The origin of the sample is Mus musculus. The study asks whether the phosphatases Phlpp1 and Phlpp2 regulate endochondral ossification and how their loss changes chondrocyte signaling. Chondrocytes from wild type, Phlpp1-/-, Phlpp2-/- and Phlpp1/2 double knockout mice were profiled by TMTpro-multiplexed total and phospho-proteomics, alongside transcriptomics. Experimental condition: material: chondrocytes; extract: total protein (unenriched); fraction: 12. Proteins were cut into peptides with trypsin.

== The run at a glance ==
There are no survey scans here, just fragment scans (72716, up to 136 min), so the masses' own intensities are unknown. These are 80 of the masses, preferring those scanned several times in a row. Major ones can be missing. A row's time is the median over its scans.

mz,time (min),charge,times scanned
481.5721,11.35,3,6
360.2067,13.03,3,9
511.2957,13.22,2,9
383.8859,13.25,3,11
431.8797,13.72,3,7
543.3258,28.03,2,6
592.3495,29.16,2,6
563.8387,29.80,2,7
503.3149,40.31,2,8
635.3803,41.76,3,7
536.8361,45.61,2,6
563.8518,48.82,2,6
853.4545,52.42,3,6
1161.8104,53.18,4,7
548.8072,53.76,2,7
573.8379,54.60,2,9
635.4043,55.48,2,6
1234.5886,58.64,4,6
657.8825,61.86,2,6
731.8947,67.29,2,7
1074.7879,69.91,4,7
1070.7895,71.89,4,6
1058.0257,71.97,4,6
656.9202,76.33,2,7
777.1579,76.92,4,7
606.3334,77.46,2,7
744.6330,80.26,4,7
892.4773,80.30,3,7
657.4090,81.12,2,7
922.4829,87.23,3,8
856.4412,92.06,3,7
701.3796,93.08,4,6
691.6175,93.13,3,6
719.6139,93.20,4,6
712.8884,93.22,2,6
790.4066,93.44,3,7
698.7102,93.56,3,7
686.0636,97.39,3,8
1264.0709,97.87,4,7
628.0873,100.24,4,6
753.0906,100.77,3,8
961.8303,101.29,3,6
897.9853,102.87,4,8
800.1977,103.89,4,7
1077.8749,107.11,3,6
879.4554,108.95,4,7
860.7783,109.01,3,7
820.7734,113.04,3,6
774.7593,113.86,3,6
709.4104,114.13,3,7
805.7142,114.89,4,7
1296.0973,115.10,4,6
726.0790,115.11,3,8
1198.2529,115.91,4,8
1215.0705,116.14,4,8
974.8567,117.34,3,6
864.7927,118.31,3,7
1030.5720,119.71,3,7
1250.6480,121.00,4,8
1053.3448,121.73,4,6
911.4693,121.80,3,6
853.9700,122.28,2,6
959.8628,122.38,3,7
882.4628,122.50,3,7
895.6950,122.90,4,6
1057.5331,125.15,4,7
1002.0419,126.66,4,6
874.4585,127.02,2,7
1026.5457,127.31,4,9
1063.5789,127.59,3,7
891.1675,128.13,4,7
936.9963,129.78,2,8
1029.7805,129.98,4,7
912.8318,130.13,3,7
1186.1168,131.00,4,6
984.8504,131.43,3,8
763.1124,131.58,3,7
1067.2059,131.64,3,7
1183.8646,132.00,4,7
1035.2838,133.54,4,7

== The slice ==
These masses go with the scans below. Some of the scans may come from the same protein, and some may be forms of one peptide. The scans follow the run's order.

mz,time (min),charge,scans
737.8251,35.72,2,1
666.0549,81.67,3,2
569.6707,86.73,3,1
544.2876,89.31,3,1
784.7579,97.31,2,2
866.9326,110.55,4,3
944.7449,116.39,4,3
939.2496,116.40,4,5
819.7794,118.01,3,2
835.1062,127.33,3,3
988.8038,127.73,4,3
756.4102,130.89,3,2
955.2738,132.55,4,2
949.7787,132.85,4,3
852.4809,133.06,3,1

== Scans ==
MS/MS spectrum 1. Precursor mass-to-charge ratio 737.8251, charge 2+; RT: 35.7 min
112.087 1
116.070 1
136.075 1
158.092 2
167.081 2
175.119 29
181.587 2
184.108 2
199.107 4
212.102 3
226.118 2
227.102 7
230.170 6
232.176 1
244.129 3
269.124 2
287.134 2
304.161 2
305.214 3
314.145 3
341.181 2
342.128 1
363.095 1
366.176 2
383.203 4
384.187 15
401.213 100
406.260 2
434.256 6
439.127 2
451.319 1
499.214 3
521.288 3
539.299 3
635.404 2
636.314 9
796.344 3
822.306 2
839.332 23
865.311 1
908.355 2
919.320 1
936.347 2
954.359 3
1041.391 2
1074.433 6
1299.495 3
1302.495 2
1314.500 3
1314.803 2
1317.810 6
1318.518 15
Candidates, best first:
1) (+304.21)-ESN(+0.98)C(+57.02)YDPER | 99%
Protein: Clathrin heavy chain 1 (Cltc, Q68FD5)
Labelled peaks: 112.087 -> imm R-17 | 136.075 -> imm Y | 158.092 -> y1-17 | 175.119 -> y1 | 199.107 -> PE-28 internal | 227.102 -> PE internal | 287.134 -> y2-17 | 304.161 -> y2 | 305.214 -> intact tag | 342.128 -> DPE internal | 363.095 -> SN(+0.98)C(+57.02) internal | 383.203 -> y3-18 | 384.187 -> y3-17 | 401.213 -> y3 | 406.260 -> a1 | 434.256 -> b1 | 439.127 -> N(+0.98)C(+57.02)Y internal | 499.214 -> y4-17 | 521.288 -> b2 | 636.314 -> b3 | 796.344 -> b4 | 822.306 -> y6-17 | 839.332 -> y6 | 936.347 -> y7-18 | 954.359 -> y7 | 1041.391 -> y8 | 1074.433 -> b6

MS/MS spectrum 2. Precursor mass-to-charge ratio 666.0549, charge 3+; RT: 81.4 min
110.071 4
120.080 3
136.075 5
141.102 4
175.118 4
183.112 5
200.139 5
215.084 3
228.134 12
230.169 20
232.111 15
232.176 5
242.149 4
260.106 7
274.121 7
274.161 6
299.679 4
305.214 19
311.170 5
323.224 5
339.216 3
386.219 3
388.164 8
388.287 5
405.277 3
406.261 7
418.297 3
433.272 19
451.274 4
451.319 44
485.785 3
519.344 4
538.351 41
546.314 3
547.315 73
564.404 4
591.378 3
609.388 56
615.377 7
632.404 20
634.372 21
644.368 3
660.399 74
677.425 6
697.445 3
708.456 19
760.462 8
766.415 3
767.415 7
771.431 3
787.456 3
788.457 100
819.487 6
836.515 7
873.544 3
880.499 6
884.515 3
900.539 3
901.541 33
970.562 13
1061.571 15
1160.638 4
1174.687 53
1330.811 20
Candidates, best first:
1) (+304.21)-QNLQIC(+57.02)VQVASK(+304.21) | 99%
Protein: Clathrin heavy chain 1 (Cltc, Q68FD5)
Labelled peaks: 200.139 -> NL-28 internal | 228.134 -> NL internal | 232.111 -> C(+57.02)V-28 internal | 242.149 -> LQ internal | 260.106 -> C(+57.02)V internal | 274.121 -> IC(+57.02) internal | 305.214 -> intact tag | 388.164 -> C(+57.02)VQ internal | 405.277 -> a1 | 433.272 -> b1 | 451.319 -> y1 | 538.351 -> y2 | 547.315 -> b2 | 591.378 -> y3-18 | 609.388 -> y3 | 632.404 -> a3 | 660.399 -> b3 | 708.456 -> y4 | 760.462 -> a4 | 771.431 -> b4-17 | 788.457 -> b4 | 819.487 -> y5-17 | 836.515 -> y5 | 873.544 -> a5 | 884.515 -> b5-17 | 901.541 -> b5 | 1061.571 -> b6 | 1160.638 -> b7

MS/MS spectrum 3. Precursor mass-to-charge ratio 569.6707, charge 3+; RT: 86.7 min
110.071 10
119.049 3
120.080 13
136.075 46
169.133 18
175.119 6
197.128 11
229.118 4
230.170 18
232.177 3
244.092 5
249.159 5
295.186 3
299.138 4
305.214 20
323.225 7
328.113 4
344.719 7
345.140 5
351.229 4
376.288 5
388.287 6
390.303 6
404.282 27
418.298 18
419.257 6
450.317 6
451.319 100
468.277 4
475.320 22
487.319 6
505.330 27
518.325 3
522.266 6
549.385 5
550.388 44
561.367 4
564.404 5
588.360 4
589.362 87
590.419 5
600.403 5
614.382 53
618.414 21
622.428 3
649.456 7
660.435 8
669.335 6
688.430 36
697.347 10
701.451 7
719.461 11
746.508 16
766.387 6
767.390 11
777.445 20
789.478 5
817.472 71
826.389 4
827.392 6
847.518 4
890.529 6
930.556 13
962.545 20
Candidates, best first:
1) (+304.21)-VANVELYYK(+304.21) | 99%
Protein: Clathrin heavy chain 1 (Cltc, Q68FD5)
Labelled peaks: 136.075 -> imm Y | 229.118 -> VE internal | 305.214 -> intact tag | 376.288 -> a1 | 404.282 -> b1 | 451.319 -> y1 | 475.320 -> b2 | 561.367 -> a3 | 589.362 -> b3 | 614.382 -> y2 | 660.435 -> a4 | 688.430 -> b4 | 777.445 -> y3 | 789.478 -> a5 | 817.472 -> b5 | 890.529 -> y4 | 930.556 -> b6

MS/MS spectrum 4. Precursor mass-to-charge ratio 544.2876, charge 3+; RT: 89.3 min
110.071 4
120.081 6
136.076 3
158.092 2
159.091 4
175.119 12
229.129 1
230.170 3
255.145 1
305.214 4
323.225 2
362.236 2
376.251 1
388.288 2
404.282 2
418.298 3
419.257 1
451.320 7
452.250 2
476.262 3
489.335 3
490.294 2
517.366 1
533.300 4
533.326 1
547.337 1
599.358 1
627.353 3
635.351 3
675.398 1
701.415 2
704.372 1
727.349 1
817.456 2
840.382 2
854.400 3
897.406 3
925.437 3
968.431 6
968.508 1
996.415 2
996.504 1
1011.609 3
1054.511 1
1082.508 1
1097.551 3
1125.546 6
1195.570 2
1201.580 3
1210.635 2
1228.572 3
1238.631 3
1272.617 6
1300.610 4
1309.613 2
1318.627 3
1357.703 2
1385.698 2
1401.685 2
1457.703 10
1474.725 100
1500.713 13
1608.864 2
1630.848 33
Candidates, best first:
1) (+304.21)-NNLAGAEELFAR with a sodium ion in place of a proton (+21.982 Da) (unlocalised) | 90%
Protein: Clathrin heavy chain 1 (Cltc, Q68FD5)
Labelled peaks: 120.081 -> imm F | 158.092 -> y1-17 | 175.119 -> y1 | 229.129 -> y2-17 | 305.214 -> intact tag | 419.257 -> b1 | 533.300 -> b2 | 635.351 -> y5 | 840.382 -> y7-17 | 897.406 -> y8-17 | 968.508 -> a7 | 996.504 -> b7 | 1097.551 -> a8 | 1125.546 -> b8 | 1195.570 -> y11-17 | 1210.635 -> a9 | 1238.631 -> b9 | 1357.703 -> a10 | 1385.698 -> b10 | 1630.848 -> p

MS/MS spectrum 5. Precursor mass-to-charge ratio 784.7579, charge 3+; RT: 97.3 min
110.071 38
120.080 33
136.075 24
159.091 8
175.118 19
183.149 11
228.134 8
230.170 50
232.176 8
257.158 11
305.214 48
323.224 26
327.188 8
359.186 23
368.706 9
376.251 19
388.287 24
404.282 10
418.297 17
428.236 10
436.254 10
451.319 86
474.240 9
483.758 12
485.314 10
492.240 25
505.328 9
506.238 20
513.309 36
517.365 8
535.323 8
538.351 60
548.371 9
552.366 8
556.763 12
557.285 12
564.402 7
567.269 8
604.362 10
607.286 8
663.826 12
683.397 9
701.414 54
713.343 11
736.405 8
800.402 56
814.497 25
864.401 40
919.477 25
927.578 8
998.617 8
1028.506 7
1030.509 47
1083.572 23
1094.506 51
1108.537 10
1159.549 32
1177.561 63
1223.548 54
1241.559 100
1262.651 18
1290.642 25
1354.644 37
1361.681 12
Candidates, best first:
1) (+304.21)-AHM(+15.99)GM(+15.99)FTELAILYSK(+304.21) | 99%
Protein: Clathrin heavy chain 1 (Cltc, Q68FD5)
Labelled peaks: 110.071 -> imm H | 120.080 -> imm F | 136.075 -> imm Y | 257.158 -> b2(2+) | 305.214 -> intact tag | 359.186 -> b4(2+) | 376.251 -> b1 | 451.319 -> y1 | 485.314 -> a2 | 506.238 -> b6(2+) | 513.309 -> b2 | 538.351 -> y2 | 556.763 -> b7(2+) | 683.397 -> y3-18 | 701.414 -> y3 | 713.343 -> b10(2+) | 800.402 -> b5-64 | 814.497 -> y4 | 864.401 -> b5 | 927.578 -> y5 | 998.617 -> y6 | 1094.506 -> b7-18 | 1177.561 -> b8-64 | 1223.548 -> b8-18 | 1241.559 -> b8 | 1290.642 -> b9-64 | 1354.644 -> b9 | 1361.681 -> b10-64

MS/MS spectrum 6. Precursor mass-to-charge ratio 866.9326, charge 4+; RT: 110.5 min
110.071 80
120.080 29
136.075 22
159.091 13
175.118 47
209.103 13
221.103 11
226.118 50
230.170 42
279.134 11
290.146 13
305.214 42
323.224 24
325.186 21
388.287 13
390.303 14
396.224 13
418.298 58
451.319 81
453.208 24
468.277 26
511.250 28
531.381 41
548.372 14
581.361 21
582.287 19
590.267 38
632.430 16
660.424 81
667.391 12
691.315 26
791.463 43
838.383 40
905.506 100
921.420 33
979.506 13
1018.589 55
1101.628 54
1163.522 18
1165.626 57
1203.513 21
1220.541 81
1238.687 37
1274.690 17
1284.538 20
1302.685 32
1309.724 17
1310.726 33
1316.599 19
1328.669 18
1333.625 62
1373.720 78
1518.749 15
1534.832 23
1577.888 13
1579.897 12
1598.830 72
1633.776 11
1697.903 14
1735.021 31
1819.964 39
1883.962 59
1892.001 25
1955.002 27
Candidates, best first:
1) (+304.21)-LLEMNLM(+15.99)HAPQVADAILGNQM(+15.99)FTHYDR | 99%
Protein: Clathrin heavy chain 1 (Cltc, Q68FD5)
Labelled peaks: 110.071 -> imm H | 120.080 -> imm F | 136.075 -> imm Y | 175.118 -> y1 | 209.103 -> HA internal | 226.118 -> PQ internal | 290.146 -> y2 | 305.214 -> intact tag | 325.186 -> PQV internal | 390.303 -> a1 | 396.224 -> APQV internal | 418.298 -> b1 | 453.208 -> y3 | 511.250 -> PQVAD internal | 531.381 -> b2 | 582.287 -> PQVADA internal | 590.267 -> y4 | 632.430 -> a3 | 660.424 -> b3 | 691.315 -> y5 | 791.463 -> b4 | 838.383 -> y6 | 905.506 -> b5 | 921.420 -> y7-64 | 1018.589 -> b6 | 1101.628 -> b7-64 | 1163.522 -> y9-64 | 1165.626 -> b7 | 1220.541 -> y10-64 | 1238.687 -> b8-64 | 1274.690 -> a8 | 1284.538 -> y10 | 1302.685 -> b8 | 1309.724 -> b9-64 | 1333.625 -> y11-64 | 1373.720 -> b9 | 1534.832 -> b11-64 | 1598.830 -> b11 | 1697.903 -> b12 | 1819.964 -> b14-64 | 1883.962 -> b14 | 1955.002 -> b15

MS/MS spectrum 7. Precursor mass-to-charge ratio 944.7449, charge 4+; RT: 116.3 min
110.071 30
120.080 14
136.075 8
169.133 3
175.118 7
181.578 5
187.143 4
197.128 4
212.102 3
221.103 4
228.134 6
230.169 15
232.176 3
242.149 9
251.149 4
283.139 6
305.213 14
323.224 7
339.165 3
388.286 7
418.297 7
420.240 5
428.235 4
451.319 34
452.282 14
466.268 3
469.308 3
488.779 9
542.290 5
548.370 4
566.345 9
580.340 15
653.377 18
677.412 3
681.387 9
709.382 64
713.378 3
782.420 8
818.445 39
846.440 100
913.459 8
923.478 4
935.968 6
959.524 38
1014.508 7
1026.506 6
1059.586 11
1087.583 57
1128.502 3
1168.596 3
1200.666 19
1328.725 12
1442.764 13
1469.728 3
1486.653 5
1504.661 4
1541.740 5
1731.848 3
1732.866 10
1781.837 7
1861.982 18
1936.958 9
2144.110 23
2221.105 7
Candidates, best first: not identified

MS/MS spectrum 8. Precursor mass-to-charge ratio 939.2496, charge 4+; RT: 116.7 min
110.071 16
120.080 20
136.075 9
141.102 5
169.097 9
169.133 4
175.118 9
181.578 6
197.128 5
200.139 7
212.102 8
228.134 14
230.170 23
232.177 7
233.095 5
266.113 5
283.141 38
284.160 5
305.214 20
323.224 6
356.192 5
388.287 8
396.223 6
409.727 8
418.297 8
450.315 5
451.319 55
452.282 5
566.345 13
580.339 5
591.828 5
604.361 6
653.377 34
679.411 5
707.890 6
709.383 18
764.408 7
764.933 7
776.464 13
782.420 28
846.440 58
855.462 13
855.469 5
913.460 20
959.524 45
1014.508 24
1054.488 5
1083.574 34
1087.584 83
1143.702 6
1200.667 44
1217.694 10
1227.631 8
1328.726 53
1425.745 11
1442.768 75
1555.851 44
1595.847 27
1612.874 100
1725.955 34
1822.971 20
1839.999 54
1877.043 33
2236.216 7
Candidates, best first:
1) (+304.21)-FQEHLQLQNLGINPANIGFSTLTMESDK(+304.21) | 99%
Protein: Clathrin heavy chain 1 (Cltc, Q68FD5)
Labelled peaks: 110.071 -> imm H | 120.080 -> imm F | 141.102 -> PA-28 internal | 169.097 -> PA internal | 200.139 -> NL-28 internal | 212.102 -> NP internal | 228.134 -> NL internal | 233.095 -> TM internal | 283.141 -> NPA internal | 305.214 -> intact tag | 356.192 -> LQN internal | 396.223 -> INPA internal | 451.319 -> y1 | 452.282 -> b1 | 566.345 -> y2 | 580.339 -> b2 | 591.828 -> b7-18(2+) | 653.377 -> y3 | 709.383 -> b3 | 764.408 -> y4-18 | 782.420 -> y4 | 846.440 -> b4 | 913.460 -> y5 | 959.524 -> b5 | 1014.508 -> y6 | 1087.584 -> b6 | 1200.667 -> b7 | 1328.726 -> b8 | 1425.745 -> b9-17 | 1442.768 -> b9 | 1555.851 -> b10 | 1595.847 -> b11-17 | 1612.874 -> b11 | 1725.955 -> b12 | 1822.971 -> b13-17 | 1839.999 -> b13

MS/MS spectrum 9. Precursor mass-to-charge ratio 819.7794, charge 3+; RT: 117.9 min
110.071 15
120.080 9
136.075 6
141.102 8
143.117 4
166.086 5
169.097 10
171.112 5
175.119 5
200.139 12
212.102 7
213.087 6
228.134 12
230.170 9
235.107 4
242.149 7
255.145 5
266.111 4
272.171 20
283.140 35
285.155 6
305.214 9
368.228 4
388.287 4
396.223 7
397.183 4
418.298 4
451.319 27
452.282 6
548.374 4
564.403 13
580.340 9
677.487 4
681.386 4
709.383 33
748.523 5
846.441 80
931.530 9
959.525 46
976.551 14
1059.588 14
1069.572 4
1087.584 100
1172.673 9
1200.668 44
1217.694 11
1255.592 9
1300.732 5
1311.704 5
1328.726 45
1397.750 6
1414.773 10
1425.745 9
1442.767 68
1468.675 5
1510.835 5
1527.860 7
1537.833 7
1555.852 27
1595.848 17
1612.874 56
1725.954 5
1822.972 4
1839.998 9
Relative to scan 8, this peptide measures about 1296.65 Da lighter. Recurring here: that scan's b6, b7, b8, b9, b10, b11, b12 and b13.
Candidates, best first:
1) (+304.21)-FQEHLQLQNLGINPANIGF | 99%
Protein: Clathrin heavy chain 1 (Cltc, Q68FD5)
Labelled peaks: 110.071 -> imm H | 120.080 -> imm F | 141.102 -> PA-28 internal | 143.117 -> LG-28 internal | 166.086 -> y1 | 169.097 -> PA internal | 171.112 -> LG internal | 200.139 -> NL-28 internal | 212.102 -> NP internal | 228.134 -> NL internal | 242.149 -> LQ internal | 283.140 -> NPA internal | 285.155 -> NLG internal | 305.214 -> intact tag | 396.223 -> INPA internal | 397.183 -> NPAN internal | 452.282 -> b1 | 580.340 -> b2 | 681.386 -> a3 | 709.383 -> b3 | 846.441 -> b4 | 931.530 -> a5 | 959.525 -> b5 | 1059.588 -> a6 | 1069.572 -> b6-18 | 1087.584 -> b6 | 1172.673 -> a7 | 1200.668 -> b7 | 1300.732 -> a8 | 1311.704 -> b8-17 | 1328.726 -> b8 | 1414.773 -> a9 | 1425.745 -> b9-17 | 1442.767 -> b9 | 1527.860 -> a10 | 1537.833 -> b10-18 | 1555.852 -> b10 | 1595.848 -> b11-17 | 1612.874 -> b11 | 1725.954 -> b12 | 1822.972 -> b13-17 | 1839.998 -> b13

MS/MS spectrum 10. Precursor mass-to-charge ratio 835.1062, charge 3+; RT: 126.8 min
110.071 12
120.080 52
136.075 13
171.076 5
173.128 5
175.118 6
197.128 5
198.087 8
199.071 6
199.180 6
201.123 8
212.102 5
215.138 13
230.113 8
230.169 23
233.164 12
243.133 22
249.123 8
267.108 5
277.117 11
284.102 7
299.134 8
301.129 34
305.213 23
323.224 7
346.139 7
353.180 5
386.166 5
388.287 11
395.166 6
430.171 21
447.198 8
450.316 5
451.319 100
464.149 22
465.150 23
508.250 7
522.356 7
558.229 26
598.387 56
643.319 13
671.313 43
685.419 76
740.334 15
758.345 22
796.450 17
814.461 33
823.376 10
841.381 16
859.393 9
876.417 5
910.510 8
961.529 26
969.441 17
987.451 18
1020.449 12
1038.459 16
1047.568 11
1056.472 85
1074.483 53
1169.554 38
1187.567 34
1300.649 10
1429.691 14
Candidates, best first:
1) YHEQLSTQSLIELFESFK(+304.21) | 99%
Protein: Clathrin heavy chain 1 (Cltc, Q68FD5)
Labelled peaks: 110.071 -> imm H | 120.080 -> imm F | 136.075 -> imm Y | 173.128 -> LS-28 internal | 201.123 -> LS internal | 212.102 -> TQ-18 internal | 215.138 -> IE-28 internal | 230.113 -> TQ internal | 243.133 -> IE internal | 249.123 -> FE-28 internal | 267.108 -> HE internal | 277.117 -> FE internal | 301.129 -> b2 | 305.213 -> intact tag | 395.166 -> HEQ internal | 430.171 -> b3 | 451.319 -> y1 | 508.250 -> HEQL internal | 558.229 -> b4 | 598.387 -> y2 | 643.319 -> a5 | 671.313 -> b5 | 685.419 -> y3 | 740.334 -> b6-18 | 758.345 -> b6 | 796.450 -> y4-18 | 814.461 -> y4 | 841.381 -> b7-18 | 859.393 -> b7 | 961.529 -> y5 | 969.441 -> b8-18 | 987.451 -> b8 | 1056.472 -> b9-18 | 1074.483 -> b9 | 1169.554 -> b10-18 | 1187.567 -> b10 | 1300.649 -> b11 | 1429.691 -> b12

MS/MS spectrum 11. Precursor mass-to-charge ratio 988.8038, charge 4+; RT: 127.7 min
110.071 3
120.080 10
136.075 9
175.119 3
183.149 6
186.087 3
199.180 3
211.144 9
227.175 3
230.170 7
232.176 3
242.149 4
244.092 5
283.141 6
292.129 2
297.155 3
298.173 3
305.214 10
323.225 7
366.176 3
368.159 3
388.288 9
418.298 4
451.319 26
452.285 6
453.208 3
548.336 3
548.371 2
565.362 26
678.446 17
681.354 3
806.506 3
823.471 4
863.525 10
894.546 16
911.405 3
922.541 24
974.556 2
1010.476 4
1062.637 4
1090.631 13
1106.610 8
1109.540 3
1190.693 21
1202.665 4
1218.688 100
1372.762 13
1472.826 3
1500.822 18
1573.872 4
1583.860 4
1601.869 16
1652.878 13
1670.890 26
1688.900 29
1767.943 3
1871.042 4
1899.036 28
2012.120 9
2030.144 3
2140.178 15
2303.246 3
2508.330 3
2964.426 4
Candidates, best first:
1) (+304.21)-RFQSVPAQPGQTSPLLQYFGILLDQGQLNK(+304.21) | 99%
Protein: Clathrin heavy chain 1 (Cltc, Q68FD5)
Labelled peaks: 120.080 -> imm F | 136.075 -> imm Y | 183.149 -> PL-28 internal | 186.087 -> GQ internal | 199.180 -> LL-28 internal | 211.144 -> PL internal | 227.175 -> LL internal | 242.149 -> LQ internal | 244.092 -> DQ internal | 283.141 -> QPG internal | 292.129 -> QY internal | 297.155 -> PAQ internal | 305.214 -> intact tag | 368.159 -> YFG internal | 451.319 -> y1 | 452.285 -> PLLQ internal | 548.336 -> y2-17 | 565.362 -> y2 | 678.446 -> y3 | 806.506 -> y4 | 823.471 -> b4 | 863.525 -> y5 | 894.546 -> a5 | 922.541 -> b5 | 974.556 -> y6-17 | 1062.637 -> a7 | 1090.631 -> b7 | 1106.610 -> y7 | 1190.693 -> a8 | 1202.665 -> y8-17 | 1218.688 -> b8 | 1372.762 -> b10 | 1472.826 -> a11 | 1500.822 -> b11 | 1573.872 -> a12 | 1583.860 -> b12-18 | 1601.869 -> b12 | 1670.890 -> b13-18 | 1688.900 -> b13 | 1767.943 -> b14-18 | 1871.042 -> a15 | 1899.036 -> b15 | 2012.120 -> b16 | 2140.178 -> b17 | 2303.246 -> b18

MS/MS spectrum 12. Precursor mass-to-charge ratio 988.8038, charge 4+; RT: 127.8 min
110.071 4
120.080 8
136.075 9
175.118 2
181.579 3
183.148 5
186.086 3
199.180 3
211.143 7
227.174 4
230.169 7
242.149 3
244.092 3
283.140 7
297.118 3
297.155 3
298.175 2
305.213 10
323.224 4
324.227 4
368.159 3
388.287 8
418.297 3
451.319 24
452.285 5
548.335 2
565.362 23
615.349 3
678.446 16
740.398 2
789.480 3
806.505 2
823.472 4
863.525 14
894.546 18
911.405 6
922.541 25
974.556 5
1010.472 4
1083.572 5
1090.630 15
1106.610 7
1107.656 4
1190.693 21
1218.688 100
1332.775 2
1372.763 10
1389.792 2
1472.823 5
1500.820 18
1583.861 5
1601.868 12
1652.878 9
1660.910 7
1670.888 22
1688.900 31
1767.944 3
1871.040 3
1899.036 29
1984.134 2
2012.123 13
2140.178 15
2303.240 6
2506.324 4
Same precursor as scan 11 and at about the same time. The peaks in common include that scan's b17, b18, y1, y2, y3, y4, y5 and y7.
Candidates, best first:
1) (+304.21)-RFQSVPAQPGQTSPLLQYFGILLDQGQLNK(+304.21) | 99%
Protein: Clathrin heavy chain 1 (Cltc, Q68FD5)
Labelled peaks: 120.080 -> imm F | 136.075 -> imm Y | 183.148 -> PL-28 internal | 186.086 -> GQ internal | 199.180 -> LL-28 internal | 211.143 -> PL internal | 227.174 -> LL internal | 242.149 -> LQ internal | 244.092 -> DQ internal | 283.140 -> QPG internal | 297.155 -> PAQ internal | 298.175 -> SPL internal | 305.213 -> intact tag | 324.227 -> PLL internal | 368.159 -> YFG internal | 451.319 -> y1 | 452.285 -> PLLQ internal | 548.335 -> y2-17 | 565.362 -> y2 | 615.349 -> PLLQY internal | 678.446 -> y3 | 789.480 -> y4-17 | 806.505 -> y4 | 823.472 -> b4 | 863.525 -> y5 | 894.546 -> a5 | 922.541 -> b5 | 974.556 -> y6-17 | 1090.630 -> b7 | 1106.610 -> y7 | 1190.693 -> a8 | 1218.688 -> b8 | 1332.775 -> y9 | 1372.763 -> b10 | 1472.823 -> a11 | 1500.820 -> b11 | 1583.861 -> b12-18 | 1601.868 -> b12 | 1660.910 -> a13 | 1670.888 -> b13-18 | 1688.900 -> b13 | 1767.944 -> b14-18 | 1871.040 -> a15 | 1899.036 -> b15 | 1984.134 -> a16 | 2012.123 -> b16 | 2140.178 -> b17 | 2303.240 -> b18

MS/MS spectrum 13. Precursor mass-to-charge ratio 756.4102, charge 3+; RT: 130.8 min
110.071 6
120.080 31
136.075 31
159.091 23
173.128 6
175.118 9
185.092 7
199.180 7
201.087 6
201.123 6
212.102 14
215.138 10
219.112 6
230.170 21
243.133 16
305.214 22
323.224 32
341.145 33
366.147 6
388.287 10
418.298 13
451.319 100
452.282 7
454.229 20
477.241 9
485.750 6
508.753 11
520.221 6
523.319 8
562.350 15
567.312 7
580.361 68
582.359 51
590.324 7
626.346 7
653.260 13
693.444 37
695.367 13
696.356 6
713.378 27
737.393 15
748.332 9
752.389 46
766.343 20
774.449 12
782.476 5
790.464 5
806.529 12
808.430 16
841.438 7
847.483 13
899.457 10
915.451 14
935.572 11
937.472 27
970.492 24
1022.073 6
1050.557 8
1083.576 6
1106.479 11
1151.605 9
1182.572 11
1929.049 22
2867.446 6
Candidates, best first:
1) AFM(+15.99)TADLPNELIELLEK(+304.21) | 99%
Protein: Clathrin heavy chain 1 (Cltc, Q68FD5)
Labelled peaks: 120.080 -> imm F | 219.112 -> b2 | 305.214 -> intact tag | 341.145 -> PNE internal | 366.147 -> b3 | 451.319 -> y1 | 454.229 -> LPNE internal | 520.221 -> b5-18 | 562.350 -> y2-18 | 567.312 -> PNELI internal | 580.361 -> y2 | 653.260 -> b6 | 693.444 -> y3 | 696.356 -> PNELIE internal | 748.332 -> b7-18 | 766.343 -> b7 | 806.529 -> y4 | 935.572 -> y5 | 1106.479 -> b10

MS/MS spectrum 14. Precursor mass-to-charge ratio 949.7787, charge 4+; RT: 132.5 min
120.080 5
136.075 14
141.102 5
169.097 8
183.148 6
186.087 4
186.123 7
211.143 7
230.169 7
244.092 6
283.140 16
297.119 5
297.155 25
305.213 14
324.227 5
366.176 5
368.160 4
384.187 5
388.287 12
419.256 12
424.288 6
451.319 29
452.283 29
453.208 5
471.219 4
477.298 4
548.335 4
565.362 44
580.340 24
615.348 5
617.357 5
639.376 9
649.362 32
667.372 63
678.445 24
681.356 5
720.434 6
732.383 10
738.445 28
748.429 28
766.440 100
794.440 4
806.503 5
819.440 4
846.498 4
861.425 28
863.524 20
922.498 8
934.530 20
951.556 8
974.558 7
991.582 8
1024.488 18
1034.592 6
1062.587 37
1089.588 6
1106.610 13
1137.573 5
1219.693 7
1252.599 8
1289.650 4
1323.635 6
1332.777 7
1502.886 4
Against scan 11, this peptide measures about 156.10 Da lighter. Recurring here: that scan's y1, y2, y3, y4, y5 and y7. Shifted by that mass: that scan's b4 to 667.372 (b3 here), b5 to 766.440 (b4 here), b7 to 934.530 (b6 here), b8 to 1062.587 (b7 here).
Candidates, best first:
1) (+304.21)-FQSVPAQPGQTSPLLQYFGILLDQGQLNK(+304.21) | 99%
Protein: Clathrin heavy chain 1 (Cltc, Q68FD5)
Labelled peaks: 120.080 -> imm F | 136.075 -> imm Y | 141.102 -> PA-28 internal | 169.097 -> PA internal | 183.148 -> PL-28 internal | 186.087 -> GQ internal | 211.143 -> PL internal | 244.092 -> DQ internal | 283.140 -> QPG internal | 297.155 -> PAQ internal | 305.213 -> intact tag | 324.227 -> PLL internal | 368.160 -> YFG internal | 384.187 -> PGQT internal | 424.288 -> a1 | 451.319 -> y1 | 452.283 -> b1 | 471.219 -> PGQTS internal | 548.335 -> y2-17 | 565.362 -> y2 | 580.340 -> b2 | 615.348 -> PLLQY internal | 639.376 -> a3 | 649.362 -> b3-18 | 667.372 -> b3 | 678.445 -> y3 | 738.445 -> a4 | 748.429 -> b4-18 | 766.440 -> b4 | 806.503 -> y4 | 846.498 -> y5-17 | 863.524 -> y5 | 934.530 -> b6 | 974.558 -> y6-17 | 991.582 -> y6 | 1034.592 -> a7 | 1062.587 -> b7 | 1089.588 -> y7-17 | 1106.610 -> y7 | 1219.693 -> y8 | 1332.777 -> y9 | 1502.886 -> y11

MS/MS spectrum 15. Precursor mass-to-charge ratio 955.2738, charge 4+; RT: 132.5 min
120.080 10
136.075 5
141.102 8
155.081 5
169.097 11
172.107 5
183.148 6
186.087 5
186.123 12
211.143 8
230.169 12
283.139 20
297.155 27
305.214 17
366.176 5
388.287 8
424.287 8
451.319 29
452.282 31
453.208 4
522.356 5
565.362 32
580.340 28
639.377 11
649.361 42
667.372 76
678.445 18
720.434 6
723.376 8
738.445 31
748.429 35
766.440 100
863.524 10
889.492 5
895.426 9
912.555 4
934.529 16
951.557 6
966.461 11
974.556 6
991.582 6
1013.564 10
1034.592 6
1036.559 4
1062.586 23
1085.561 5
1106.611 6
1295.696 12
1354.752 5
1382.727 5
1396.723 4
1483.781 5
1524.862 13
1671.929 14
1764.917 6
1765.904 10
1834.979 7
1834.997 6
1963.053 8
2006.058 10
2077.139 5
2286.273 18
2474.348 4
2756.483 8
Compared with scan 14, this peptide measures about 21.98 Da heavier. The peaks in common include that scan's b4, b6, b7, y1, y2, y3, y5 and y6. Moved by the same mass: that scan's y9 to 1354.752, y11 to 1524.862.
Candidates, best first:
1) (+304.21)-FQSVPAQPGQTSPLLQYFGILLDQGQLNK(+304.21) with a sodium ion in place of a proton (+21.982 Da) (unlocalised) | 90%
Protein: Clathrin heavy chain 1 (Cltc, Q68FD5)
Labelled peaks: 120.080 -> imm F | 136.075 -> imm Y | 141.102 -> PA-28 internal | 155.081 -> PG internal | 169.097 -> PA internal | 183.148 -> PL-28 internal | 186.087 -> GQ internal | 211.143 -> PL internal | 283.139 -> QPG internal | 297.155 -> PAQ internal | 305.214 -> intact tag | 424.287 -> a1 | 451.319 -> y1 | 452.282 -> b1 | 565.362 -> y2 | 580.340 -> b2 | 639.377 -> a3 | 649.361 -> b3-18 | 667.372 -> b3 | 678.445 -> y3 | 738.445 -> a4 | 748.429 -> b4-18 | 766.440 -> b4 | 863.524 -> y5 | 934.529 -> b6 | 974.556 -> y6-17 | 991.582 -> y6 | 1034.592 -> a7 | 1062.586 -> b7 | 1354.752 -> y9 | 1524.862 -> y11 | 1671.929 -> y12 | 1834.997 -> y13 | 1963.053 -> y14 | 2286.273 -> y17 | 2474.348 -> y19 | 2756.483 -> y22

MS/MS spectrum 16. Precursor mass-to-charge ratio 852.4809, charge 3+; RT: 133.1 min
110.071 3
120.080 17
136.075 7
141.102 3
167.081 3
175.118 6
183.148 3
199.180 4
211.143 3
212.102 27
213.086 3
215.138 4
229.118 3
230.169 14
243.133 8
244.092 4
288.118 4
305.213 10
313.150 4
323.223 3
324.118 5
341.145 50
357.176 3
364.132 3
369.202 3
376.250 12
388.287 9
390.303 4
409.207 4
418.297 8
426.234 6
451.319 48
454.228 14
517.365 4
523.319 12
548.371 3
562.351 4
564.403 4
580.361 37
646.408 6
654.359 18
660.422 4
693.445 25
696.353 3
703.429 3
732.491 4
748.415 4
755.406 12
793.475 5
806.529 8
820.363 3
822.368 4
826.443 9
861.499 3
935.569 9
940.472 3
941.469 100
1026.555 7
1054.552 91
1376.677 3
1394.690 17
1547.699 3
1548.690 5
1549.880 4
Against scan 13, the neutral mass is about 288.21 Da heavier. The peaks in common include scan 13's y1, y2, y3, y4 and y5. Moved by the same mass: that scan's b3 to 654.359, b6 to 941.469, b7 to 1054.552, b10 to 1394.690.
Candidates, best first:
1) (+304.21)-AFMTADLPNELIELLEK(+304.21) | 99%
Protein: Clathrin heavy chain 1 (Cltc, Q68FD5)
Labelled peaks: 120.080 -> imm F | 183.148 -> LP-28 internal | 211.143 -> LP internal | 212.102 -> PN internal | 215.138 -> EL-28 internal | 229.118 -> DL internal | 243.133 -> EL internal | 244.092 -> NE internal | 288.118 -> TAD internal | 305.213 -> intact tag | 341.145 -> PNE internal | 357.176 -> NEL internal | 376.250 -> b1 | 451.319 -> y1 | 454.228 -> LPNE internal | 523.319 -> b2 | 562.351 -> y2-18 | 580.361 -> y2 | 654.359 -> b3 | 693.445 -> y3 | 696.353 -> PNELIE internal | 755.406 -> b4 | 806.529 -> y4 | 826.443 -> b5 | 935.569 -> y5 | 941.469 -> b6 | 1026.555 -> a7 | 1054.552 -> b7 | 1376.677 -> b10-18 | 1394.690 -> b10

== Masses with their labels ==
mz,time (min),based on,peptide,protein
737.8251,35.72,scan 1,(+304.21)-ESN(+0.98)C(+57.02)YDPER,Cltc
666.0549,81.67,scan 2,(+304.21)-QNLQIC(+57.02)VQVASK(+304.21),Cltc
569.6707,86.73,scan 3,(+304.21)-VANVELYYK(+304.21),Cltc
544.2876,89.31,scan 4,(+304.21)-NNLAGAEELFAR + a sodium ion in place of a proton (+21.982 Da) (site open),Cltc
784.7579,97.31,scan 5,(+304.21)-AHM(+15.99)GM(+15.99)FTELAILYSK(+304.21),Cltc
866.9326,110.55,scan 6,(+304.21)-LLEMNLM(+15.99)HAPQVADAILGNQM(+15.99)FTHYDR,Cltc
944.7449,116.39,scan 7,not assigned,-
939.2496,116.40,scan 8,(+304.21)-FQEHLQLQNLGINPANIGFSTLTMESDK(+304.21),Cltc
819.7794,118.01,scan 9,(+304.21)-FQEHLQLQNLGINPANIGF,Cltc
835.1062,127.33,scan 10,YHEQLSTQSLIELFESFK(+304.21),Cltc
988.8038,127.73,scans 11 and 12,(+304.21)-RFQSVPAQPGQTSPLLQYFGILLDQGQLNK(+304.21),Cltc
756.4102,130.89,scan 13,AFM(+15.99)TADLPNELIELLEK(+304.21),Cltc
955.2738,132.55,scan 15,"(+304.21)-FQSVPAQPGQTSPLLQYFGILLDQGQLNK(+304.21) plus a sodium ion in place of a proton (+21.982 Da), site not determined",Cltc
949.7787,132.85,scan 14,(+304.21)-FQSVPAQPGQTSPLLQYFGILLDQGQLNK(+304.21),Cltc
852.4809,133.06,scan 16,(+304.21)-AFMTADLPNELIELLEK(+304.21),Cltc

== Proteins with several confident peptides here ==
- Scans 1, 2, 3, 4, 5, 6, 8, 9, 10, 11, 12, 13, 14, 15 and 16: 12 peptides of Clathrin heavy chain 1 (Cltc, Q68FD5). These scans cover residues 9-36, 355-366, 400-429, 584-610, 677-706, 750-758, 994-1010, 1312-1326 and 1398-1406 of its 1675 residues.